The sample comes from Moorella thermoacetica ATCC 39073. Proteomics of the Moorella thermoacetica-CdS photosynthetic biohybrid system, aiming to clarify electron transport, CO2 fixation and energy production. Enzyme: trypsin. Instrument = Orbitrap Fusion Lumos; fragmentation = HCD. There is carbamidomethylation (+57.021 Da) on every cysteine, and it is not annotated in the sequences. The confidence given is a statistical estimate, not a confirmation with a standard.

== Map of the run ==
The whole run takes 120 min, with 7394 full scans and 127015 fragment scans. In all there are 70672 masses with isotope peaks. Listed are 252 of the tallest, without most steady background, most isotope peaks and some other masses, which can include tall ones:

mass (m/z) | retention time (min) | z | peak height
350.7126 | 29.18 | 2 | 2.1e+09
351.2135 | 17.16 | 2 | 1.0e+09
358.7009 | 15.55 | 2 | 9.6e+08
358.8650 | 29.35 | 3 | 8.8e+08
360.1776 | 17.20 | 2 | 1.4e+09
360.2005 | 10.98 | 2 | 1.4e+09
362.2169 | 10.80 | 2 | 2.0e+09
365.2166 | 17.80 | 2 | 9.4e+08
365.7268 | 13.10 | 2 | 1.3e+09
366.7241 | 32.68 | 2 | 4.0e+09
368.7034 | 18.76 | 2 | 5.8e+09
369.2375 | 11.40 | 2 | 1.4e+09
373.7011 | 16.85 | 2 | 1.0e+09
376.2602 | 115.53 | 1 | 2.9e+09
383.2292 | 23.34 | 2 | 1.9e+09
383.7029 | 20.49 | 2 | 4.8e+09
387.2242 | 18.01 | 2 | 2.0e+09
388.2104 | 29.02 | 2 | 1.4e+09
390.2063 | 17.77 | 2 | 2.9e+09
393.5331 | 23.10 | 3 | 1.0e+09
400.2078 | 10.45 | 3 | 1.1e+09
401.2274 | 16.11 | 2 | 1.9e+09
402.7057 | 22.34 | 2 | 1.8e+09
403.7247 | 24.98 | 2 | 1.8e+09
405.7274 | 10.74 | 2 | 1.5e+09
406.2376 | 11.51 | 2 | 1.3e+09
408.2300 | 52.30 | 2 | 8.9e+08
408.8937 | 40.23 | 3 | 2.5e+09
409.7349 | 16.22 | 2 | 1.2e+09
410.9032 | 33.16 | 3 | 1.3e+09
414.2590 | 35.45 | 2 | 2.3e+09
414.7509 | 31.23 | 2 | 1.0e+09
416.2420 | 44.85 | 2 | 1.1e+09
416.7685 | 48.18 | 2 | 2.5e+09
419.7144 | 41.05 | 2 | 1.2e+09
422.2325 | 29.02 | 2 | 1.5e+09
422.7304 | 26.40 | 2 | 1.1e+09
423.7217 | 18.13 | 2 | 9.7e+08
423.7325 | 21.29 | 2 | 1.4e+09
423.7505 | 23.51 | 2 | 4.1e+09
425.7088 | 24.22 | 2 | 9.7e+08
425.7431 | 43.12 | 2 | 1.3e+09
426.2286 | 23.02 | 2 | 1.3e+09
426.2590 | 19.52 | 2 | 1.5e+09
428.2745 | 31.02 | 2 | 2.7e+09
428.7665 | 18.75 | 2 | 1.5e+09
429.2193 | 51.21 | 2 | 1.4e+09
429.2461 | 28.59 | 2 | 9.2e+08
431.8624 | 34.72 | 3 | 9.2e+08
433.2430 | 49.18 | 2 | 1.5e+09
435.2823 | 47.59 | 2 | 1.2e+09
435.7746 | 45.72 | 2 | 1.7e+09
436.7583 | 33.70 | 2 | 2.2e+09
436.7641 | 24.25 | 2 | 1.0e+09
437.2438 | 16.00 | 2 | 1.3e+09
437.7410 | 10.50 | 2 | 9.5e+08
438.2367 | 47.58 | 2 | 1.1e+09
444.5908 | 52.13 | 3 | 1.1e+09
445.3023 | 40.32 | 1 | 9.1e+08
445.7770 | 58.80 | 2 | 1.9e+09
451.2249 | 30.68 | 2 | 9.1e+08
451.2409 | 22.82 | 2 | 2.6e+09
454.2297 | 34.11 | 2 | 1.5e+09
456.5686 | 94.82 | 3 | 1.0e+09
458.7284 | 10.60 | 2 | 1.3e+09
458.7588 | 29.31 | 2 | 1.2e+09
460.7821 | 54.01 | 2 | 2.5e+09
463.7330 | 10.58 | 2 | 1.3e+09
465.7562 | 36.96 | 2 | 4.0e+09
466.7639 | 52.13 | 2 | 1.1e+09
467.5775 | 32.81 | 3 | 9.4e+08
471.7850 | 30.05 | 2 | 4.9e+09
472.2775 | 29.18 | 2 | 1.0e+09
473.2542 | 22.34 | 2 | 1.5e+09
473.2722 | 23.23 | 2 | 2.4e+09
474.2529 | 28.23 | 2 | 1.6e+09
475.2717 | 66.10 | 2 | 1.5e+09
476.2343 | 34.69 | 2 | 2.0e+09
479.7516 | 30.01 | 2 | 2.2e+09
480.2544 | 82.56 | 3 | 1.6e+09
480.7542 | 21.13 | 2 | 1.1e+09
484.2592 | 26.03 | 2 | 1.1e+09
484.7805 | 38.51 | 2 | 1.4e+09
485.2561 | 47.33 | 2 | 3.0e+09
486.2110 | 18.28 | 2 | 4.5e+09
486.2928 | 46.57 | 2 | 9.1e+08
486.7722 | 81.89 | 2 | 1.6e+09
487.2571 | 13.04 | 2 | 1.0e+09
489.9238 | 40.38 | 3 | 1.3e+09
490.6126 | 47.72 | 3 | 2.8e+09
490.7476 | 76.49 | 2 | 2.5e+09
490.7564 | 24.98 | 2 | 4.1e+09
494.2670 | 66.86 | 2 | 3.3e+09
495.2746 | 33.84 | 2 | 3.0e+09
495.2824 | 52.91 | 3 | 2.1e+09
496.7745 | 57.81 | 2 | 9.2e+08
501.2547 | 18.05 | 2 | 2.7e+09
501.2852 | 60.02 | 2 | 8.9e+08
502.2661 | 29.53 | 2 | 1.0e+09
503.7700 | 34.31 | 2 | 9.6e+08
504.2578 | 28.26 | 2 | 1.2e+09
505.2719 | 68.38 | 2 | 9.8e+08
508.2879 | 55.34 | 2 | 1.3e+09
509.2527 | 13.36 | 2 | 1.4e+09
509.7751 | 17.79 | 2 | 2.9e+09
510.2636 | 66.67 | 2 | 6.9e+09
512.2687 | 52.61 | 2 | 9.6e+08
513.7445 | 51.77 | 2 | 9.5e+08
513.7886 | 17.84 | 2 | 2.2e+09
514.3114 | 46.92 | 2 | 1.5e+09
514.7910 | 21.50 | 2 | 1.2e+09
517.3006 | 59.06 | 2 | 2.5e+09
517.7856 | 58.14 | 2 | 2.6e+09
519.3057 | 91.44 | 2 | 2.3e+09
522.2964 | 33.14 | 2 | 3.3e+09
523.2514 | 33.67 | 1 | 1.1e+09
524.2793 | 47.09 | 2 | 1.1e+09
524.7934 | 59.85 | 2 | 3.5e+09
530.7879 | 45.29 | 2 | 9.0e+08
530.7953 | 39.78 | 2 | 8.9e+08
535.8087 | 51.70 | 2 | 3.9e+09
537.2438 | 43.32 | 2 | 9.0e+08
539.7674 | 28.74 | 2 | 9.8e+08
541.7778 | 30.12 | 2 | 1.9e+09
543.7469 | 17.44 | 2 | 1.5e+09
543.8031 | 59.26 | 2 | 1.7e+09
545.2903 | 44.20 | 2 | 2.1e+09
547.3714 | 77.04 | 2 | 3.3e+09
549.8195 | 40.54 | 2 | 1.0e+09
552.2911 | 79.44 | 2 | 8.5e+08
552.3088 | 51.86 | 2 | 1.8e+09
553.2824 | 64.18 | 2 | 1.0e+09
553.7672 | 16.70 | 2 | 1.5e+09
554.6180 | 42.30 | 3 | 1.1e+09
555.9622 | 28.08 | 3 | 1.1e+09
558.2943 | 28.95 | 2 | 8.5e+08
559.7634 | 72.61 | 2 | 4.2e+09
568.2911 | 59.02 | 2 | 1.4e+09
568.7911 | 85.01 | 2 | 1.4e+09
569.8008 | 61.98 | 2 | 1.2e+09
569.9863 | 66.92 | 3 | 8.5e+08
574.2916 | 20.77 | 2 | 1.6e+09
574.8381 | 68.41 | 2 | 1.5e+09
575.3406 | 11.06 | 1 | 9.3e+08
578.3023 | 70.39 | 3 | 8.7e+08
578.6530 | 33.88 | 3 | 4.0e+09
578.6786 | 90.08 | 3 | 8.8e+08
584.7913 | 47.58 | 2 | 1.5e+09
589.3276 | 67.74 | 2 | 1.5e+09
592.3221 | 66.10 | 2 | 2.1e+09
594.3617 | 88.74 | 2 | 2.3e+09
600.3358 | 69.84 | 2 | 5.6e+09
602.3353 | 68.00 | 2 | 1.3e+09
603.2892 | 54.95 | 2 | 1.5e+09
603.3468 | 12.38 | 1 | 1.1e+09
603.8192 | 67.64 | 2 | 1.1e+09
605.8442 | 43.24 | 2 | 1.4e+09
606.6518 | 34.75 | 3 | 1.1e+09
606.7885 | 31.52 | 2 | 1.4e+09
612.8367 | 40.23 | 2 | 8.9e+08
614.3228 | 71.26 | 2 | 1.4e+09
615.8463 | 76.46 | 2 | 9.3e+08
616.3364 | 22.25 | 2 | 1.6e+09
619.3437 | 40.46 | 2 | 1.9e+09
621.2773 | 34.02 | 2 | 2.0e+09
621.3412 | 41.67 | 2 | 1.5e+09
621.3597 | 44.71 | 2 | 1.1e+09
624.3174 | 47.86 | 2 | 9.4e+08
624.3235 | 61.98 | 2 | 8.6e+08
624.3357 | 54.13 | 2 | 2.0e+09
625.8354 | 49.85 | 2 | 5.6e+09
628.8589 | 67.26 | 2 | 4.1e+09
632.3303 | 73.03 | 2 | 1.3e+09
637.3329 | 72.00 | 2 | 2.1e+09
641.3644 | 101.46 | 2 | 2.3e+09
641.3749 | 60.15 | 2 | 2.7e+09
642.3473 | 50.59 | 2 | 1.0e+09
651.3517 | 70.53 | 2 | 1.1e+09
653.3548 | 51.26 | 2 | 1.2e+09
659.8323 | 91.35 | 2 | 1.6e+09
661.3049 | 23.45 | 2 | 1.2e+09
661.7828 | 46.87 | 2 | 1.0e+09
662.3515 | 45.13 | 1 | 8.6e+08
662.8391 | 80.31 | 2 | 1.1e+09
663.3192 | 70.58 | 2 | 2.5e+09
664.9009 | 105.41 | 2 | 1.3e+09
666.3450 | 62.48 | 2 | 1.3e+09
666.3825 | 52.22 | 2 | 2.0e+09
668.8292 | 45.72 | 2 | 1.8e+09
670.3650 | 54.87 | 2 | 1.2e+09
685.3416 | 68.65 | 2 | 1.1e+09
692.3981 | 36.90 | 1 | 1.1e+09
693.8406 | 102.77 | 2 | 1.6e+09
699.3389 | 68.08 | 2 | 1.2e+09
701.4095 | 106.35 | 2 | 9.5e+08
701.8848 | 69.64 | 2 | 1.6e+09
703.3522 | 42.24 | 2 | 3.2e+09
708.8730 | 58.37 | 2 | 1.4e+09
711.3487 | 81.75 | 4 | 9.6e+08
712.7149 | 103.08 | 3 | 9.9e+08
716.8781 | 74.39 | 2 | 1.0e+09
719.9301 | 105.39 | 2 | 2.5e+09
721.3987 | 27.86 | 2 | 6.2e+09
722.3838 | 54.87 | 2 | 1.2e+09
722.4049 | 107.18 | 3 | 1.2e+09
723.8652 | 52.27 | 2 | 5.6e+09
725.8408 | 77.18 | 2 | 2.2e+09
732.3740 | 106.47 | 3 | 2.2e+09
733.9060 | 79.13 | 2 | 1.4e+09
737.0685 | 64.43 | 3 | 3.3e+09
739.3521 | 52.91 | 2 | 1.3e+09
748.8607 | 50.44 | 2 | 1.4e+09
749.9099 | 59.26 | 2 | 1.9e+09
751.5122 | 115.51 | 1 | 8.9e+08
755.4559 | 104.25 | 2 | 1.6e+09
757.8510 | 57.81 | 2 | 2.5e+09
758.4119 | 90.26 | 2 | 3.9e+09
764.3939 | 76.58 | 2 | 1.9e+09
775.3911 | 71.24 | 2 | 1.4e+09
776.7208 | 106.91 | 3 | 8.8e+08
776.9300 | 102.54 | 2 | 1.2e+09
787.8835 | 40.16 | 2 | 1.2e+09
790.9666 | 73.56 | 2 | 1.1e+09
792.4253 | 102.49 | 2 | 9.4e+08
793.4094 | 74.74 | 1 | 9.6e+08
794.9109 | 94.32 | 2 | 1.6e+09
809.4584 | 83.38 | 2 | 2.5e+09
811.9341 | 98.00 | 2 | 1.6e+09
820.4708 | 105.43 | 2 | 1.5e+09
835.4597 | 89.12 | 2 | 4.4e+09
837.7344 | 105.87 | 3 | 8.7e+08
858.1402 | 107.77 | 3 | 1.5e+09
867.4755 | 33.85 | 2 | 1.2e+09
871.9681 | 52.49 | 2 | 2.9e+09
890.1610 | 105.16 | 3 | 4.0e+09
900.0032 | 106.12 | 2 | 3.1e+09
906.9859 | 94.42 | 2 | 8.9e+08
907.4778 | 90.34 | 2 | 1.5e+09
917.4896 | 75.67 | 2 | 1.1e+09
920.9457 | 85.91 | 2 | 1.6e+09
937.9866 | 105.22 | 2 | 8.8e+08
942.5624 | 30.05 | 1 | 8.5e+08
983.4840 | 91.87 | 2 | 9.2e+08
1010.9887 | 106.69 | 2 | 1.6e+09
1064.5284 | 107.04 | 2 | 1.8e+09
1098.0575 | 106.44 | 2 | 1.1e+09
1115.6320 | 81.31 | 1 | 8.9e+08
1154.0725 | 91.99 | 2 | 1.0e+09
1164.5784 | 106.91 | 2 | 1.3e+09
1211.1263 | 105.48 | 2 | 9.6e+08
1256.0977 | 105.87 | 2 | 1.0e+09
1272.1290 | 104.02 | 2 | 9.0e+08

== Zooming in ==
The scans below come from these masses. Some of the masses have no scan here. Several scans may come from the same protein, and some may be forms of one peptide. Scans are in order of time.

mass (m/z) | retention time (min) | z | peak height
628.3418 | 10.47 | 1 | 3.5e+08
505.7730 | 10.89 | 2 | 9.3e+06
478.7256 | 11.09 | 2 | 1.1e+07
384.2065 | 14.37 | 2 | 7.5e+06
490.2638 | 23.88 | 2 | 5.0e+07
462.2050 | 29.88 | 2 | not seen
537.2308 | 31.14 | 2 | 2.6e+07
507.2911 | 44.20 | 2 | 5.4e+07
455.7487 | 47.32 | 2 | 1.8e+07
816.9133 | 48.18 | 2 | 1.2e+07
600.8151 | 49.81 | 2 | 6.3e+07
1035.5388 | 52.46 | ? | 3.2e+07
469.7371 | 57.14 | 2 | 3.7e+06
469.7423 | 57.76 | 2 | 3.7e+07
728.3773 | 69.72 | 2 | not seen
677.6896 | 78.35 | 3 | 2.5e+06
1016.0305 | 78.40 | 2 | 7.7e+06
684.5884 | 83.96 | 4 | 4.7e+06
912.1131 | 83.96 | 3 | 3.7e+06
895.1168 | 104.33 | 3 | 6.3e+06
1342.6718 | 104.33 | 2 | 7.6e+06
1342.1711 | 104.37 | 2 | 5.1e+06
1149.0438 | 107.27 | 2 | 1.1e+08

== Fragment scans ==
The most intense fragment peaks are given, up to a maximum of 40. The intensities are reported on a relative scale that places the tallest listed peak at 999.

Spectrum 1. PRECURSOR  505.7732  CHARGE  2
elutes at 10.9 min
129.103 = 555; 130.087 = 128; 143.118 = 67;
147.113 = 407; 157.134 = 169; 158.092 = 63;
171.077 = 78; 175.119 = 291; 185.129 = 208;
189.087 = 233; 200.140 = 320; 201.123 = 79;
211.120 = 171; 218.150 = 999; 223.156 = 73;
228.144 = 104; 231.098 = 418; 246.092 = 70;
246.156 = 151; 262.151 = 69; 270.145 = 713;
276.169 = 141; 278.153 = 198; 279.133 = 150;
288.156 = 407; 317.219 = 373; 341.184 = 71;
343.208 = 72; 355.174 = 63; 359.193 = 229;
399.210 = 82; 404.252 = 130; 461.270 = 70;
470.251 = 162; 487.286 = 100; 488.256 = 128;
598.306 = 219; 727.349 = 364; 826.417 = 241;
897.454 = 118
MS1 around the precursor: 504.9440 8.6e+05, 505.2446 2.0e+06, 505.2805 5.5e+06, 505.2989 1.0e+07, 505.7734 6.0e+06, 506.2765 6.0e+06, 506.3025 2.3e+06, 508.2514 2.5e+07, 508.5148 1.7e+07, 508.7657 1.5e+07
Fragment matches:
m/z 175.12: y1
m/z 262.15: y2
m/z 399.21: y3
m/z 470.25: y4
m/z 598.31: y5
m/z 727.35: y6
m/z 826.42: y7
m/z 897.45: y8
m/z 185.13: b2
m/z 158.09: y1-NH3
m/z 355.17: y6-H2O²⁺
m/z 157.13: a2
Ranking:
1. LAVEQAHSR, almost certain
From: TatD-related deoxyribonuclease (Moth_0049, Q2RMF1)

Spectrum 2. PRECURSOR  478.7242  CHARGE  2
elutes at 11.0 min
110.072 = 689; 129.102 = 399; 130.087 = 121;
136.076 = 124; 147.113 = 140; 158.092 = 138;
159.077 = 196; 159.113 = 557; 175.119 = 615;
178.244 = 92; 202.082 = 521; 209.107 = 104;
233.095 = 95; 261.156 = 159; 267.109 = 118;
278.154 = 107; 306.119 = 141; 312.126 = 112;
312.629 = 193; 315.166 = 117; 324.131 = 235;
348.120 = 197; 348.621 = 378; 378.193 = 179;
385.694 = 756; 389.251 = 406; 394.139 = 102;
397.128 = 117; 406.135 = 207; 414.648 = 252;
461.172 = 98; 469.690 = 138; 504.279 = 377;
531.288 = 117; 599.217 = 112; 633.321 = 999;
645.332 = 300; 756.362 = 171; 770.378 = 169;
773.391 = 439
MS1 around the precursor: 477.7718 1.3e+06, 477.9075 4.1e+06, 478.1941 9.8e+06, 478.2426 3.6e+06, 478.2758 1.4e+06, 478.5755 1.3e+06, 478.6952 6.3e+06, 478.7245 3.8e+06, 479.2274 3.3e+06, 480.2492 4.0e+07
Fragment matches:
m/z 175.12: y1
m/z 389.25: y3
m/z 504.28: y4
m/z 633.32: y5
m/z 770.38: y6
m/z 385.69: y6²⁺
m/z 324.13: b3
m/z 158.09: y1-NH3
m/z 306.12: b3-H2O
m/z 159.08: a2
m/z 267.11: int(HE)
m/z 110.07: immonium H
Ranking:
1. DAHEDTLR, almost certain
From: TatD-related deoxyribonuclease (Moth_0049, Q2RMF1)

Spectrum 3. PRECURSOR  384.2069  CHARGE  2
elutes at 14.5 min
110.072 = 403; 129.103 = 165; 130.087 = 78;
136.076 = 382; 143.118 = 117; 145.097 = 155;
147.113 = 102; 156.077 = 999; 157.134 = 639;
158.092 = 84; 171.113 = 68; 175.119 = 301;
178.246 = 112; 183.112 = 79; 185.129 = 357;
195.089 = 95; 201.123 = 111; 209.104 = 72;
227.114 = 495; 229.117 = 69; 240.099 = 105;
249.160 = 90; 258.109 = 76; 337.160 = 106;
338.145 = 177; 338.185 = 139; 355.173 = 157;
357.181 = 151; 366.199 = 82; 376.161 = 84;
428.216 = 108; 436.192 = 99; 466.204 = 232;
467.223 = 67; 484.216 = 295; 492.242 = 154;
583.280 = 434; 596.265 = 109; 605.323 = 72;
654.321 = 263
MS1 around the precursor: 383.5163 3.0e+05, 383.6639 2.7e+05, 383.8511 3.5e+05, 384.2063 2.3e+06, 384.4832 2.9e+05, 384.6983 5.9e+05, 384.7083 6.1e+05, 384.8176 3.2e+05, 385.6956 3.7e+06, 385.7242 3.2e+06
Relative to scan 1, this peptide measures about 243.13 Da lighter. The peaks in common include scan 1's b2. Shifted by that mass: that scan's y3 to 156.08 (y1 here), y4 to 227.11 (y2 here), y5 to 355.17 (y3 here), y6 to 484.22 (y4 here), y7 to 583.28 (y5 here).
Fragment matches:
m/z 156.08: y1
m/z 227.11: y2
m/z 355.17: y3
m/z 484.22: y4
m/z 583.28: y5
m/z 654.32: y6
m/z 185.13: b2
m/z 209.10: y2-H2O
m/z 337.16: y3-H2O
m/z 338.15: y3-NH3
m/z 466.20: y4-H2O
m/z 157.13: a2
m/z 143.12: int(AV-CO)
m/z 171.11: int(AV)
m/z 201.12: int(VE-CO)
m/z 229.12: int(VE)
m/z 240.10: int(EQ-H2O)
m/z 258.11: int(EQ)
m/z 428.22: int(AVEQ)
m/z 110.07: immonium H
Ranking:
1. LAVEQAH, almost certain
From: TatD-related deoxyribonuclease (Moth_0049, Q2RMF1)

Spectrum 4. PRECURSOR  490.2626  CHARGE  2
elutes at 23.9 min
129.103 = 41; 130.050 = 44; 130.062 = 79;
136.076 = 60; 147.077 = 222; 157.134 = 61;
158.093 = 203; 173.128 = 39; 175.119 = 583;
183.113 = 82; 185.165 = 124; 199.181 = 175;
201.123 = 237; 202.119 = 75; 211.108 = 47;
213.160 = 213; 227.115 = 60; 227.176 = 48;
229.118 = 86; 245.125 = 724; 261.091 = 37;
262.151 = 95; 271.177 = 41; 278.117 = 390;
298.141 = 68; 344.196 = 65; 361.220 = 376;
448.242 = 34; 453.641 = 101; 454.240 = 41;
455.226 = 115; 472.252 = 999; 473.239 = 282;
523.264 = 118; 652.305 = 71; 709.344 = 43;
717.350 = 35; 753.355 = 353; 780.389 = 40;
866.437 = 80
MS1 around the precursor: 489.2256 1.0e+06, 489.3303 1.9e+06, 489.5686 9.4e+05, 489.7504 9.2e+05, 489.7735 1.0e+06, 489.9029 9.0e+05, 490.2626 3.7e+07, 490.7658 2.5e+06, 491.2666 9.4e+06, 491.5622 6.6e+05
Fragment matches:
m/z 175.12: y1
m/z 523.26: y4
m/z 652.31: y5
m/z 753.36: y6
m/z 866.44: y7
m/z 227.18: b2
m/z 158.09: y1-NH3
m/z 199.18: a2
m/z 136.08: immonium Y
Ranking:
1. ILTEGQYR, highly likely
From: PspA-associated domain-containing protein (Moth_0717, Q2RKK4)

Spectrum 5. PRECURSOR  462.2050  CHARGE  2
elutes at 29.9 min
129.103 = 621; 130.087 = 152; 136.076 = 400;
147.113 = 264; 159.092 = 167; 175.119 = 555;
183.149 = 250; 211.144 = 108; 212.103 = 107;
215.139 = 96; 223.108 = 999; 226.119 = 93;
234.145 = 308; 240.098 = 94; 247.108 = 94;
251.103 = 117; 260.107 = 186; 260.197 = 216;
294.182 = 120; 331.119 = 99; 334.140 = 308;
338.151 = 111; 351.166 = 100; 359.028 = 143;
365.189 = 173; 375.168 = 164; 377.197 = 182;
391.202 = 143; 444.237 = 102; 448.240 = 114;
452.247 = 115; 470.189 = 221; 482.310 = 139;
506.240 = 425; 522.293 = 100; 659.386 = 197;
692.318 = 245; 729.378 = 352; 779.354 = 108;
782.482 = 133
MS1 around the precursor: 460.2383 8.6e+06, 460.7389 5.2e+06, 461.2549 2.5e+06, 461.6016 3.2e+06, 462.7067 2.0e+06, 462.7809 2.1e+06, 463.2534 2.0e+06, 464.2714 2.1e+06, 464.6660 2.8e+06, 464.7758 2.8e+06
Fragment matches:
m/z 175.12: y1
m/z 377.20: y3
m/z 506.24: y4
m/z 692.32: y5
m/z 779.35: y6
m/z 338.15: y5-NH3²⁺
m/z 159.09: immonium W
Ranking:
1. SGSWEMAR, almost certain
From: TatD-related deoxyribonuclease (Moth_0049, Q2RMF1)

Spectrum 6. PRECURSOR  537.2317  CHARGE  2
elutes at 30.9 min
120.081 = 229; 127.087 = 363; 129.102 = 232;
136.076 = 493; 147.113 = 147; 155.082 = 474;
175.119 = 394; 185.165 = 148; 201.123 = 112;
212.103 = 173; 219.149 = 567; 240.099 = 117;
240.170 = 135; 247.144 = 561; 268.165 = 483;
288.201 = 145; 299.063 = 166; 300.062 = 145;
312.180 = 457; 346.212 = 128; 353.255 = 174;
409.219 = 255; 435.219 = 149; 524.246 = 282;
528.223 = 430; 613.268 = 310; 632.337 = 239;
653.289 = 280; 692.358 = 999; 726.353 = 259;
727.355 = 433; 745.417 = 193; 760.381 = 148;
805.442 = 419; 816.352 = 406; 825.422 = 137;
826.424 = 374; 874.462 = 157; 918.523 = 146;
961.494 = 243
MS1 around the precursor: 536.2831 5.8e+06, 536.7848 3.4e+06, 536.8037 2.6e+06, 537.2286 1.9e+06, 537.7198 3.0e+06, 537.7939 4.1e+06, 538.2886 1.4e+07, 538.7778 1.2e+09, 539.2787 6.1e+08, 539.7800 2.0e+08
Fragment matches:
m/z 175.12: y1
m/z 409.22: y3
m/z 524.25: y4
m/z 653.29: y5
m/z 816.35: y6
m/z 240.10: b2-H2O
m/z 528.22: parent-H2O²⁺
m/z 120.08: immonium F
m/z 136.08: immonium Y
Ranking:
1. QEYEDSFR, almost certain
From: PspA-associated domain-containing protein (Moth_0717, Q2RKK4)
Likely co-fragmented peptide: GPLIGVTGSSGK, charge 2, m/z 536.80; its peaks: y1 147.11, b2 155.08, b3 268.17, y5 435.22, y8 692.36, y9 805.44, y10 918.52

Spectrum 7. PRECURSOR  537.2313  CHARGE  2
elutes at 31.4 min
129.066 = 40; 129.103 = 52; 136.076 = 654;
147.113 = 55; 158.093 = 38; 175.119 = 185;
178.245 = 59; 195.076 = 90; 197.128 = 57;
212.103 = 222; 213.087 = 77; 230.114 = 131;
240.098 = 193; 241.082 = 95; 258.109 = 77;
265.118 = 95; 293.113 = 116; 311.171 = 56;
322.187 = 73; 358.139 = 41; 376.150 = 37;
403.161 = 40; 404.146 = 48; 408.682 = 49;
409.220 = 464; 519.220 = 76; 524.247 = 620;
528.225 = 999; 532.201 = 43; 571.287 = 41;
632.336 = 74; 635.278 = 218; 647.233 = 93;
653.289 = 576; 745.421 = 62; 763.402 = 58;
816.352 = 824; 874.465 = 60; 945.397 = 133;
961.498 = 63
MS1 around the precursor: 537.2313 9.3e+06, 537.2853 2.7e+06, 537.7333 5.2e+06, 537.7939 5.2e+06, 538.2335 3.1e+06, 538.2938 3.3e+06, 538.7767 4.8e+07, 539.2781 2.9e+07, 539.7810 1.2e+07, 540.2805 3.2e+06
Same precursor as scan 6 and at about the same time. The peaks in common include that scan's y1, y3, y4, y5 and y6.
Fragment matches:
m/z 175.12: y1
m/z 322.19: y2
m/z 409.22: y3
m/z 524.25: y4
m/z 653.29: y5
m/z 816.35: y6
m/z 408.68: y6²⁺
m/z 945.40: y7
m/z 258.11: b2
m/z 158.09: y1-NH3
m/z 635.28: y5-H2O
m/z 240.10: b2-H2O
m/z 241.08: b2-NH3
m/z 403.16: b3-H2O
m/z 404.15: b3-NH3
m/z 532.20: b4-H2O
m/z 647.23: b5-H2O
m/z 230.11: a2
m/z 528.23: parent-H2O²⁺
m/z 265.12: int(EY-CO)
m/z 293.11: int(EY)
m/z 136.08: immonium Y
Ranking:
1. QEYEDSFR, almost certain
From: PspA-associated domain-containing protein (Moth_0717, Q2RKK4)
Likely co-fragmented peptide: LSELTQEVR, charge 2, m/z 537.79; its peaks: y5 632.34, y6 745.42, y7 874.47, y8 961.50

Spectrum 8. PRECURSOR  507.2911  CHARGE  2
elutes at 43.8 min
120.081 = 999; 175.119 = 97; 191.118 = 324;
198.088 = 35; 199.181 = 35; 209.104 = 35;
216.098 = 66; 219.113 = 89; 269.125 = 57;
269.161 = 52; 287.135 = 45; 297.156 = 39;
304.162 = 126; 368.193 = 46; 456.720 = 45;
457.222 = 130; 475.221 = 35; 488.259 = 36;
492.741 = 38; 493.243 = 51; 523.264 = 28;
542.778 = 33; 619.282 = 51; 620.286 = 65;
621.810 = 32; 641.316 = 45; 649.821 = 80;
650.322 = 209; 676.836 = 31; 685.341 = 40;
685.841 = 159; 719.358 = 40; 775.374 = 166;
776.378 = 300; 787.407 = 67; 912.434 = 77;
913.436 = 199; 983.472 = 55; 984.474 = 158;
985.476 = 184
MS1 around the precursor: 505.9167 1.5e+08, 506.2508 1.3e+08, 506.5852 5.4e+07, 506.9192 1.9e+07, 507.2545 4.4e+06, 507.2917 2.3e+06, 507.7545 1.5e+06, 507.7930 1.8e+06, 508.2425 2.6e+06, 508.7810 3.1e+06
Fragment matches:
m/z 175.12: y1
m/z 488.26: y5
m/z 787.41: y8
m/z 199.18: a2
Ranking:
1. LLDALAAGNR, highly likely
From: PspA-associated domain-containing protein (Moth_0717, Q2RKK4)
Likely co-fragmented peptide: FAGGTVAHGVWEER, charge 3, m/z 505.92; its peaks: b2 219.11, y2 304.16, y4 619.28, y6 775.37, y7 912.43, y8 983.47

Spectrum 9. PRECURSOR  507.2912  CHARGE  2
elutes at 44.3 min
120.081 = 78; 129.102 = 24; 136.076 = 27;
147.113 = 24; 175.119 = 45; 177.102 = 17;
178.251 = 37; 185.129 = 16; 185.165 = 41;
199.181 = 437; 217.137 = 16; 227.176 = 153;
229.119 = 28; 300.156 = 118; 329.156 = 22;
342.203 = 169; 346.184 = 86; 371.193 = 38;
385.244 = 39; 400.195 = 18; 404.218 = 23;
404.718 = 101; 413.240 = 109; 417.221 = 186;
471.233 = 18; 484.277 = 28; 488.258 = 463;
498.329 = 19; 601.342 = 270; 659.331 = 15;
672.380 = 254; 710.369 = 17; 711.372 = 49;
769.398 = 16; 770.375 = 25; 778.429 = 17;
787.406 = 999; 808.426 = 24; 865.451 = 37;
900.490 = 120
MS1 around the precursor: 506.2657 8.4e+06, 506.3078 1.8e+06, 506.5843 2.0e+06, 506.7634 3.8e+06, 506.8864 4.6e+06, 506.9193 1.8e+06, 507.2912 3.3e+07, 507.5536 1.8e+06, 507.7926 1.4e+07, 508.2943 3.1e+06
The same precursor as scan 8 and at about the same time. Shared peaks include scan 8's y1, y5 and y8.
Fragment matches:
m/z 175.12: y1
m/z 346.18: y3
m/z 417.22: y4
m/z 488.26: y5
m/z 601.34: y6
m/z 672.38: y7
m/z 787.41: y8
m/z 900.49: y9
m/z 227.18: b2
m/z 342.20: b3
m/z 413.24: b4
m/z 329.16: y3-NH3
m/z 400.20: y4-NH3
m/z 471.23: y5-NH3
m/z 769.40: y8-H2O
m/z 770.38: y8-NH3
m/z 199.18: a2
m/z 385.24: a4
m/z 185.13: int(AL)
m/z 229.12: int(LD)
m/z 300.16: int(LDA)
m/z 371.19: int(DALA)
Ranking:
1. LLDALAAGNR, almost certain
From: PspA-associated domain-containing protein (Moth_0717, Q2RKK4)

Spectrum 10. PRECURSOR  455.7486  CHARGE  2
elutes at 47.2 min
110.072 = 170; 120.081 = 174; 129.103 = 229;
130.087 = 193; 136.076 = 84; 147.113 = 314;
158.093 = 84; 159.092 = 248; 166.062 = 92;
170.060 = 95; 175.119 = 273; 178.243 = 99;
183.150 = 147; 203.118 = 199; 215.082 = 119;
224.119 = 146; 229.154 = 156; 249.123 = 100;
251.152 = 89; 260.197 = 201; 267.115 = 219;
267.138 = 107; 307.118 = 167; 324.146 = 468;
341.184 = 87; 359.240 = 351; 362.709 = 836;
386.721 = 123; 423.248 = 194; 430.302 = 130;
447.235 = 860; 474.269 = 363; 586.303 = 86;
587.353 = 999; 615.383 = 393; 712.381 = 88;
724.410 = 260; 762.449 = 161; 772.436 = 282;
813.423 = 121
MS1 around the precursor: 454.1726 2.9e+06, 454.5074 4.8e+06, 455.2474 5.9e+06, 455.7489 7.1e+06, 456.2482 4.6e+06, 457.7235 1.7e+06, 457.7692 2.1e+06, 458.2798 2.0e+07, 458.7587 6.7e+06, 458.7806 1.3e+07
Fragment matches:
m/z 175.12: y1
m/z 359.24: y3
m/z 474.27: y4
m/z 587.35: y5
m/z 724.41: y6
m/z 362.71: y6²⁺
m/z 324.15: b2
m/z 158.09: y1-NH3
m/z 447.24: parent-NH3²⁺
m/z 251.15: int(HL)
m/z 110.07: immonium H
m/z 159.09: immonium W
Ranking:
1. WHLDLAR, almost certain
From: TatD-related deoxyribonuclease (Moth_0049, Q2RMF1)

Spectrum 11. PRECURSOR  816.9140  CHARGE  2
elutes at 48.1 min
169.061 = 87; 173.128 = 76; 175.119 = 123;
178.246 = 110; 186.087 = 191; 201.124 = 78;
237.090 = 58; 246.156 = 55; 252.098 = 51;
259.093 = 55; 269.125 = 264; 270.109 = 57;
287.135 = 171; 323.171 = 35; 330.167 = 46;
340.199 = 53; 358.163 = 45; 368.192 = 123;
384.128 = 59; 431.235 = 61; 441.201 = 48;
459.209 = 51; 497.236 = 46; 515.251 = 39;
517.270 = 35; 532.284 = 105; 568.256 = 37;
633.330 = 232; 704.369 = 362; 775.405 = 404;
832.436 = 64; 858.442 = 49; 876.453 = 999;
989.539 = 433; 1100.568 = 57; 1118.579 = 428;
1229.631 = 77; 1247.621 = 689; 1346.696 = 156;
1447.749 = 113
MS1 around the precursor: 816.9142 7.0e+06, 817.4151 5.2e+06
Fragment matches:
m/z 175.12: y1
m/z 246.16: y2
m/z 431.24: y4
m/z 532.28: y5
m/z 633.33: y6
m/z 704.37: y7
m/z 775.41: y8
m/z 876.45: y9
m/z 989.54: y10
m/z 1118.58: y11
m/z 1247.62: y12
m/z 1346.70: y13
m/z 1447.75: y14
m/z 186.09: b2
m/z 287.14: b3
m/z 515.25: b5
m/z 858.44: y9-H2O
m/z 1100.57: y11-H2O
m/z 169.06: b2-NH3
m/z 269.13: b3-H2O
m/z 270.11: b3-NH3
m/z 368.19: b4-H2O
m/z 497.24: b5-H2O
m/z 173.13: int(TV-CO)
m/z 201.12: int(TV)
m/z 259.09: int(EE)
m/z 330.17: int(TVE)
m/z 358.16: int(VEE)
m/z 459.21: int(TVEE)
Ranking:
1. GQTVEEITAATTANAR, almost certain
From: TatD-related deoxyribonuclease (Moth_0049, Q2RMF1)

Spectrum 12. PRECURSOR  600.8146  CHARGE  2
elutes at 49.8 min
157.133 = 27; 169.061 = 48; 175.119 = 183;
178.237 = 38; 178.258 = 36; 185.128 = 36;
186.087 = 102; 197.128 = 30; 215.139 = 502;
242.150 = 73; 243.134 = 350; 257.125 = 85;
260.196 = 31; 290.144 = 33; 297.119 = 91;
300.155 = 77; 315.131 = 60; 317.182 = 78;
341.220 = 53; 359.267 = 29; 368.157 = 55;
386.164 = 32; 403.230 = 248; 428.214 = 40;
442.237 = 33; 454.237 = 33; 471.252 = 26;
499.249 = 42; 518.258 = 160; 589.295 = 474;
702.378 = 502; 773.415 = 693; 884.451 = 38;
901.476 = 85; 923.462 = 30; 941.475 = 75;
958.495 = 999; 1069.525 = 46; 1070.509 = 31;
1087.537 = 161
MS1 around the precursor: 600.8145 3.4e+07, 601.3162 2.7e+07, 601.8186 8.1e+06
Fragment matches:
m/z 175.12: y1
m/z 290.14: y2
m/z 403.23: y3
m/z 518.26: y4
m/z 589.30: y5
m/z 702.38: y6
m/z 773.42: y7
m/z 901.48: y8
m/z 958.50: y9
m/z 1087.54: y10
m/z 243.13: b2
m/z 300.16: b3
m/z 428.21: b4
m/z 499.25: b5
m/z 884.45: y8-NH3
m/z 442.24: y8-H2O²⁺
m/z 941.48: y9-NH3
m/z 1069.53: y10-H2O
m/z 1070.51: y10-NH3
m/z 215.14: a2
m/z 157.13: int(AL-CO)
m/z 185.13: int(AL)
m/z 186.09: int(GQ)
m/z 257.13: int(GQA)
m/z 297.12: int(EGQ-H2O)
m/z 315.13: int(EGQ)
Ranking:
1. LEGQALADLDR, almost certain
From: PspA-associated domain-containing protein (Moth_0717, Q2RKK4)

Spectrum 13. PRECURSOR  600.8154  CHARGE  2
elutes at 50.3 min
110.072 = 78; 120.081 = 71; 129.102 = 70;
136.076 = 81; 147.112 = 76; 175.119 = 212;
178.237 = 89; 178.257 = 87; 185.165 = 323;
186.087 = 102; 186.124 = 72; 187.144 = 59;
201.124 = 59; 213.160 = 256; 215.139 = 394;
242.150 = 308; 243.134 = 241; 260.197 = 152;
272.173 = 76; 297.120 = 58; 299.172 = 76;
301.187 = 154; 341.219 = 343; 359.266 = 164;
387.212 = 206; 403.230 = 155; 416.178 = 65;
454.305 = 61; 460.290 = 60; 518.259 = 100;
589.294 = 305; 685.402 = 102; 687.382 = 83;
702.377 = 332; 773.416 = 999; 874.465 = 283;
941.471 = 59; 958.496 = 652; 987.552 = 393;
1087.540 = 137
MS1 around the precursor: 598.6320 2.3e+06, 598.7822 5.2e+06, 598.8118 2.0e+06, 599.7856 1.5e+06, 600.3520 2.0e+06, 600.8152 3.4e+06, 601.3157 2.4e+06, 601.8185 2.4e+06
The same precursor as scan 12 and at about the same time. Shared peaks include that scan's y1, y3, y4, y5, y6, y7, y9 and y10.
Fragment matches:
m/z 175.12: y1
m/z 403.23: y3
m/z 518.26: y4
m/z 589.29: y5
m/z 702.38: y6
m/z 773.42: y7
m/z 387.21: y7²⁺
m/z 958.50: y9
m/z 1087.54: y10
m/z 243.13: b2
m/z 941.47: y9-NH3
m/z 215.14: a2
m/z 186.09: int(GQ)
Ranking:
1. LEGQALADLDR, almost certain
From: PspA-associated domain-containing protein (Moth_0717, Q2RKK4)

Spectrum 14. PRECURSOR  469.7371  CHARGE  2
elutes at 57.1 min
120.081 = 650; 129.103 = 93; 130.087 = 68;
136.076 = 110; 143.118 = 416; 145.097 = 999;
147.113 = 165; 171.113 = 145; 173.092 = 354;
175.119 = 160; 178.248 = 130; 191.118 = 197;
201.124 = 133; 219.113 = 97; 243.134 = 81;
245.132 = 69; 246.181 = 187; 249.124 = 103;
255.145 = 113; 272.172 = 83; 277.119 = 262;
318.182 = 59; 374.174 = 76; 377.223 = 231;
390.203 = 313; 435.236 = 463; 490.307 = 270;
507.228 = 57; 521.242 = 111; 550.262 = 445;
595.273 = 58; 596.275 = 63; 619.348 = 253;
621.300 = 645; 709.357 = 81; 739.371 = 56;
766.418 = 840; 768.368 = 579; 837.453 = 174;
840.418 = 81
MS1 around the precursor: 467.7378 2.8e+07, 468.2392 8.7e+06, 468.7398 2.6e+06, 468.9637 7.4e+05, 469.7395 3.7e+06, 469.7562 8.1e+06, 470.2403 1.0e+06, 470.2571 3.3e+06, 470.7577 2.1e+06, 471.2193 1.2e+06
Fragment matches:
m/z 175.12: y1
m/z 272.17: y2
m/z 435.24: y3
m/z 550.26: y4
m/z 621.30: y5
m/z 768.37: y6
m/z 171.11: b2
m/z 318.18: b3
m/z 255.15: y2-NH3
m/z 143.12: a2
m/z 191.12: int(FA-CO)
m/z 219.11: int(FA)
m/z 120.08: immonium F
m/z 136.08: immonium Y
Ranking:
1. GLFADYPR, highly likely
From: PspA-associated domain-containing protein (Moth_0717, Q2RKK4)
Likely co-fragmented peptide: TAFEIMVK, charge 2, m/z 469.75; its peaks: y1 147.11, b2 173.09, y2 246.18, y3 377.22, y4 490.31, y5 619.35, y6 766.42, y7 837.45

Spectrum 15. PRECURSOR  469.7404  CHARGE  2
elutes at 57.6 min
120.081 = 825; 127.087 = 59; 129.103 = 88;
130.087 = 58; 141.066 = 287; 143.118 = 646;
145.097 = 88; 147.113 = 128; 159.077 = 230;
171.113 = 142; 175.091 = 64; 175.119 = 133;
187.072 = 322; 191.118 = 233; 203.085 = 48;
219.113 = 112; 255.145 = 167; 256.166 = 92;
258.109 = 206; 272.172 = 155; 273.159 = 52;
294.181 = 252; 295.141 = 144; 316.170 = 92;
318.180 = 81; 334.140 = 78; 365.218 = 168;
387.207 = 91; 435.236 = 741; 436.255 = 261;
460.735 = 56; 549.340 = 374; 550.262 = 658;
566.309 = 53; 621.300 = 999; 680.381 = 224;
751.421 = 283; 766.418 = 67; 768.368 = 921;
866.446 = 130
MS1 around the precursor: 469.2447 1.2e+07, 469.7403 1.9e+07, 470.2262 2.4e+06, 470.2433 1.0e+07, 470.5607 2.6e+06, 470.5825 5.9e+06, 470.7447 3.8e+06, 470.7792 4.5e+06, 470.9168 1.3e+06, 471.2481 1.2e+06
Same precursor as scan 14. Recurring here: scan 14's b2, b3, y1, y2, y3, y4, y5 and y6.
Fragment matches:
m/z 175.12: y1
m/z 272.17: y2
m/z 435.24: y3
m/z 550.26: y4
m/z 621.30: y5
m/z 768.37: y6
m/z 171.11: b2
m/z 318.18: b3
m/z 255.15: y2-NH3
m/z 143.12: a2
m/z 460.74: parent-H2O²⁺
m/z 191.12: int(FA-CO)
m/z 219.11: int(FA)
m/z 334.14: int(FAD)
m/z 120.08: immonium F
Ranking:
1. GLFADYPR, almost certain
From: PspA-associated domain-containing protein (Moth_0717, Q2RKK4)
Likely co-fragmented peptide: ADAMLAAFK, charge 2, m/z 469.24; its peaks: y1 147.11, b2 187.07, b3 258.11, y2 294.18, y3 365.22, y4 436.26, y5 549.34, y6 680.38, y7 751.42, y8 866.45

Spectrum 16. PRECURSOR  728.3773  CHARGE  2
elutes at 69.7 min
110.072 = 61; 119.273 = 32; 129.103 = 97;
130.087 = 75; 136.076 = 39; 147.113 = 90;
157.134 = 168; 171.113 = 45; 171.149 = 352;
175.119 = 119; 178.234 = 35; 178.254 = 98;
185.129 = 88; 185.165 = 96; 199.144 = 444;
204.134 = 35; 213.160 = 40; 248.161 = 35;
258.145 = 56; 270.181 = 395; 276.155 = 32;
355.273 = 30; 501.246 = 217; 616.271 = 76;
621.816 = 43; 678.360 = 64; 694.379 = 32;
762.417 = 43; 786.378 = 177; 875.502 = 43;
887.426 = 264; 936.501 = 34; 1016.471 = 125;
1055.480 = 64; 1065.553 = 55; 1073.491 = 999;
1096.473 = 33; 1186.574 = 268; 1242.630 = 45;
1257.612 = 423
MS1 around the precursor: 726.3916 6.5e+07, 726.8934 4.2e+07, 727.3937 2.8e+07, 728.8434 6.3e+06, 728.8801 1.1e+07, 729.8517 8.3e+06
Fragment matches:
m/z 175.12: y1
m/z 501.25: y3
m/z 616.27: y4
m/z 786.38: y6
m/z 887.43: y7
m/z 1016.47: y8
m/z 1073.49: y9
m/z 1186.57: y10
m/z 1257.61: y11
m/z 199.14: b2
m/z 270.18: b3
m/z 1055.48: y9-H2O
m/z 171.15: a2
m/z 157.13: int(AI-CO)
m/z 171.11: int(VA)
m/z 185.13: int(AI)
m/z 136.08: immonium Y
Ranking:
1. VVAIGETGLDYYR, almost certain
From: TatD-related deoxyribonuclease (Moth_0049, Q2RMF1)

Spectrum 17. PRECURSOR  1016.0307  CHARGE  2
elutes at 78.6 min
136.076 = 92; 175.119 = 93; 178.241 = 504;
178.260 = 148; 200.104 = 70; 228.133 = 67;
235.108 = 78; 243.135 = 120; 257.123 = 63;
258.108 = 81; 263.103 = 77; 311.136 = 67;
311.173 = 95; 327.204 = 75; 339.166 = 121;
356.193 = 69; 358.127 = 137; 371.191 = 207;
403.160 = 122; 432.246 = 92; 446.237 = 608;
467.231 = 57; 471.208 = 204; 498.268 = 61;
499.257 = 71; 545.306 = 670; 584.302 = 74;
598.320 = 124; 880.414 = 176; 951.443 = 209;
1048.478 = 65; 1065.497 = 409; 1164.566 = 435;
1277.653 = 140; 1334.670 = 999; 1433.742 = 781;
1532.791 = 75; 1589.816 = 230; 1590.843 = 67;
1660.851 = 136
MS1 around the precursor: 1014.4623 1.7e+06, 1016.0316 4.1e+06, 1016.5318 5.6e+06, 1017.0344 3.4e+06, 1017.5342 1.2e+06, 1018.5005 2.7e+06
Fragment matches:
m/z 175.12: y1
m/z 446.24: y4
m/z 545.31: y5
m/z 880.41: y8
m/z 951.44: y9
m/z 1065.50: y10
m/z 1164.57: y11
m/z 1277.65: y12
m/z 1334.67: y13
m/z 1433.74: y14
m/z 1532.79: y15
m/z 1589.82: y16
m/z 1660.85: y17
m/z 243.14: b2
m/z 371.19: b3
m/z 499.26: b5
m/z 598.32: b6
m/z 1048.48: y10-NH3
m/z 200.10: int(QA)
m/z 228.13: int(AGV)
m/z 257.12: int(QAG)
m/z 258.11: int(EQ)
m/z 327.20: int(LVN)
m/z 356.19: int(QAGV)
m/z 136.08: immonium Y
Ranking:
1. LEQAGVVGLVNAGYDVPSSR, almost certain
From: TatD-related deoxyribonuclease (Moth_0049, Q2RMF1)

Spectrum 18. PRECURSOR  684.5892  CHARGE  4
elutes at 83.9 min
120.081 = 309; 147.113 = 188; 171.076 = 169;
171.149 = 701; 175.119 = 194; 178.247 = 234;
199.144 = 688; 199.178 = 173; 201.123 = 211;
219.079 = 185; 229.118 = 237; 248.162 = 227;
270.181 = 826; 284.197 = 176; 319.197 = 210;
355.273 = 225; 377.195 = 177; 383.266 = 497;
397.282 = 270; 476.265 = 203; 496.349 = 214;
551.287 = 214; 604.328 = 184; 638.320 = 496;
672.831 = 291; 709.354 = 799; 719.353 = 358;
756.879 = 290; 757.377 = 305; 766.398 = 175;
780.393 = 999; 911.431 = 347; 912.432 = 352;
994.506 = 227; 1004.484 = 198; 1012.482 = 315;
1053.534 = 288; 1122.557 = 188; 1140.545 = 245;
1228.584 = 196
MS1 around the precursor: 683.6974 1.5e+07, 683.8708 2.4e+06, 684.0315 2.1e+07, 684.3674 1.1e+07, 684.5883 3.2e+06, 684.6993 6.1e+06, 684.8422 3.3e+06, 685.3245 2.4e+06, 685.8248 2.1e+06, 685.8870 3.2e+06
Fragment matches:
m/z 175.12: y1
m/z 377.20: y3
m/z 476.27: y4
m/z 604.33: y5
m/z 719.35: y6
m/z 1004.48: y9
m/z 229.12: b2
m/z 672.83: b12²⁺
m/z 756.88: b14²⁺
m/z 638.32: y12-H2O²⁺
m/z 201.12: a2
m/z 120.08: immonium F
m/z 757.38: b14²⁺ isotope
Ranking:
1. VELIDSHAHLNDPAFAGDLDQVMAR as its M+1 isotope, highly likely
From: TatD-related deoxyribonuclease (Moth_0049, Q2RMF1)

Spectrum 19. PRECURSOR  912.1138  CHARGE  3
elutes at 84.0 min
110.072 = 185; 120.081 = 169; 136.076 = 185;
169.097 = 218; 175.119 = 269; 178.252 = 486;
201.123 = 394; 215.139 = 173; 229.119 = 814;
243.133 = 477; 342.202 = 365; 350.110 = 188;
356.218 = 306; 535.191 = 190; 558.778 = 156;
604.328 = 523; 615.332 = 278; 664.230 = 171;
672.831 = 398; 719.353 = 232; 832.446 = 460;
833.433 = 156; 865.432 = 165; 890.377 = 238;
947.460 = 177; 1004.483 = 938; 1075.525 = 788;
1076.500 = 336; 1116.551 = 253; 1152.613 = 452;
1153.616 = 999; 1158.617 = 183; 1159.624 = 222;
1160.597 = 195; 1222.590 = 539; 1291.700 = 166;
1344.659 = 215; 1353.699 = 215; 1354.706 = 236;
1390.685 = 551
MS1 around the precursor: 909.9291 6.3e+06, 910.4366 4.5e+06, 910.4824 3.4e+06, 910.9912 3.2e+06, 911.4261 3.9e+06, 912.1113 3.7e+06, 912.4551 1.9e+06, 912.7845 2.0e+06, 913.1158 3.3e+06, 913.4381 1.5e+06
Fragment matches:
m/z 175.12: y1
m/z 604.33: y5
m/z 719.35: y6
m/z 832.45: y7
m/z 947.46: y8
m/z 1004.48: y9
m/z 1075.53: y10
m/z 1222.59: y11
m/z 1390.69: y13
m/z 229.12: b2
m/z 342.20: b3
m/z 865.43: b8
m/z 1344.66: b12
m/z 672.83: b12²⁺
m/z 201.12: a2
m/z 169.10: int(PA)
m/z 215.14: int(EL-CO)
m/z 243.13: int(EL)
m/z 356.22: int(ELI)
m/z 110.07: immonium H
m/z 120.08: immonium F
Ranking:
1. VELIDSHAHLNDPAFAGDLDQVMAR, almost certain
From: TatD-related deoxyribonuclease (Moth_0049, Q2RMF1)

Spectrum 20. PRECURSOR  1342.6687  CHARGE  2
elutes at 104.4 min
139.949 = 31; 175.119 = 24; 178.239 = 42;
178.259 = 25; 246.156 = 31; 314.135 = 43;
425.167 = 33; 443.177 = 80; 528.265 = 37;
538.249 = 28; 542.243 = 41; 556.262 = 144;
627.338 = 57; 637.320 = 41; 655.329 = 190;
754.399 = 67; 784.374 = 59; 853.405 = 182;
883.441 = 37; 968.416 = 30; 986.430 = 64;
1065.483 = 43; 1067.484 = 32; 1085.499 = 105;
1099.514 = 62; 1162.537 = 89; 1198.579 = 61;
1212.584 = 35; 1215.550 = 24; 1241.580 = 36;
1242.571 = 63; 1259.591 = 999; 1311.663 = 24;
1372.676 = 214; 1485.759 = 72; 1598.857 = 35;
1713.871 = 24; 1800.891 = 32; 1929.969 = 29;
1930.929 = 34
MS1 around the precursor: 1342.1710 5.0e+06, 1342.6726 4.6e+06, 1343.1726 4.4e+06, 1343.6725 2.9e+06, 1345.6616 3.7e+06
Fragment matches:
m/z 175.12: y1
m/z 246.16: y2
m/z 853.41: y7
m/z 1065.48: y9
m/z 1162.54: y10
m/z 1259.59: y11
m/z 1372.68: y12
m/z 1485.76: y13
m/z 1713.87: y15
m/z 1800.89: y16
m/z 542.24: b5
m/z 655.33: b6
m/z 754.40: b7
m/z 883.44: b8
m/z 1085.50: b10
m/z 1198.58: b11
m/z 1311.66: b12
m/z 1241.58: y11-H2O
m/z 1242.57: y11-NH3
m/z 637.32: b6-H2O
m/z 1067.48: b10-H2O
m/z 627.34: a6
m/z 314.14: int(PDT)
m/z 443.18: int(PDTE)
m/z 556.26: int(PDTEL)
Ranking:
1. VPDTELVESDLILPPPDTTFEEAR as its M+1 isotope, almost certain
From: PspA-associated domain-containing protein (Moth_0717, Q2RKK4)

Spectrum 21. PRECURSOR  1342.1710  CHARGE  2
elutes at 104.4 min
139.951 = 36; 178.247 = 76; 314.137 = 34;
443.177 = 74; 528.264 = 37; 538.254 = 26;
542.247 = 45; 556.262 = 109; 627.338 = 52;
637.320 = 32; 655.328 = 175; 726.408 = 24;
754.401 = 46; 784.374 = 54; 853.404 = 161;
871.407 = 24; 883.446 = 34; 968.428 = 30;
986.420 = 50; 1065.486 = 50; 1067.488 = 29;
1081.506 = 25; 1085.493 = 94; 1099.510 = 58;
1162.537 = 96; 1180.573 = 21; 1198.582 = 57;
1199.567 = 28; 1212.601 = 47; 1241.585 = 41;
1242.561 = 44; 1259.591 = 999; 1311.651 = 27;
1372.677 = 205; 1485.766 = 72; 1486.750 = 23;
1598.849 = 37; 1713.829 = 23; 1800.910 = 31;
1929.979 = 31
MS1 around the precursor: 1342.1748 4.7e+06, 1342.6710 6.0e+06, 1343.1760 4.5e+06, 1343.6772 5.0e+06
Fragment matches:
m/z 853.40: y7
m/z 968.43: y8
m/z 1065.49: y9
m/z 1162.54: y10
m/z 1259.59: y11
m/z 1372.68: y12
m/z 1485.77: y13
m/z 1598.85: y14
m/z 1800.91: y16
m/z 1929.98: y17
m/z 542.25: b5
m/z 655.33: b6
m/z 754.40: b7
m/z 883.45: b8
m/z 1085.49: b10
m/z 1198.58: b11
m/z 1311.65: b12
m/z 1241.59: y11-H2O
m/z 1242.56: y11-NH3
m/z 637.32: b6-H2O
m/z 1067.49: b10-H2O
m/z 1180.57: b11-H2O
m/z 627.34: a6
m/z 726.41: a7
m/z 314.14: int(PDT)
m/z 443.18: int(PDTE)
m/z 556.26: int(PDTEL)
Ranking:
1. VPDTELVESDLILPPPDTTFEEAR, almost certain
From: PspA-associated domain-containing protein (Moth_0717, Q2RKK4)

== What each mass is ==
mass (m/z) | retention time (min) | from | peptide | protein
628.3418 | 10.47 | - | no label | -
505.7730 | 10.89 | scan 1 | LAVEQAHSR | TatD-related deoxyribonuclease (Q2RMF1)
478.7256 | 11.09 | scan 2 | DAHEDTLR | TatD-related deoxyribonuclease (Q2RMF1)
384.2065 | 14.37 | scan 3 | LAVEQAH | TatD-related deoxyribonuclease (Q2RMF1)
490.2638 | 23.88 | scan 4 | ILTEGQYR | PspA-associated domain-containing protein (Q2RKK4)
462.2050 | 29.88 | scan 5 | SGSWEMAR | TatD-related deoxyribonuclease (Q2RMF1)
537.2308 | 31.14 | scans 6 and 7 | QEYEDSFR | PspA-associated domain-containing protein (Q2RKK4)
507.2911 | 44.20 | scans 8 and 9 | LLDALAAGNR | PspA-associated domain-containing protein (Q2RKK4)
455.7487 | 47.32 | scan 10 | WHLDLAR | TatD-related deoxyribonuclease (Q2RMF1)
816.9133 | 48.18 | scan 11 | GQTVEEITAATTANAR | TatD-related deoxyribonuclease (Q2RMF1)
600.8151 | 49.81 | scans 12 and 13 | LEGQALADLDR | PspA-associated domain-containing protein (Q2RKK4)
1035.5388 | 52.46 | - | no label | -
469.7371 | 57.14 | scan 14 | GLFADYPR | PspA-associated domain-containing protein (Q2RKK4)
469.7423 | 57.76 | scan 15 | GLFADYPR | PspA-associated domain-containing protein (Q2RKK4)
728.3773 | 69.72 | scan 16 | VVAIGETGLDYYR | TatD-related deoxyribonuclease (Q2RMF1)
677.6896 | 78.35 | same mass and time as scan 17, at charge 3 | LEQAGVVGLVNAGYDVPSSR | TatD-related deoxyribonuclease (Q2RMF1)
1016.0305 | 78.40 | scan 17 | LEQAGVVGLVNAGYDVPSSR | TatD-related deoxyribonuclease (Q2RMF1)
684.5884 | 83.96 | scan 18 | VELIDSHAHLNDPAFAGDLDQVMAR as its M+1 isotope | TatD-related deoxyribonuclease (Q2RMF1)
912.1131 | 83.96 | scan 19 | VELIDSHAHLNDPAFAGDLDQVMAR | TatD-related deoxyribonuclease (Q2RMF1)
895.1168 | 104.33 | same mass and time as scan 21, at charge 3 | VPDTELVESDLILPPPDTTFEEAR | PspA-associated domain-containing protein (Q2RKK4)
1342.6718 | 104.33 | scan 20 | VPDTELVESDLILPPPDTTFEEAR as its M+1 isotope | PspA-associated domain-containing protein (Q2RKK4)
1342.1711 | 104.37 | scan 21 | VPDTELVESDLILPPPDTTFEEAR | PspA-associated domain-containing protein (Q2RKK4)
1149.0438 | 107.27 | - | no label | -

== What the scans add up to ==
- Scans 1, 2, 3, 5, 10, 11, 16, 17, 18 and 19: 9 peptides of TatD-related deoxyribonuclease (Moth_0049, Q2RMF1). These scans cover residues 2-55, 89-101, 115-121, 133-140, 158-165 and 236-251 of its 256 residues.
- Scans 4, 6, 7, 8, 9, 12, 13, 14, 15, 20 and 21: 6 peptides of PspA-associated domain-containing protein (Moth_0717, Q2RKK4). These scans cover residues 5-23, 28-45 and 58-89 of its 92 residues.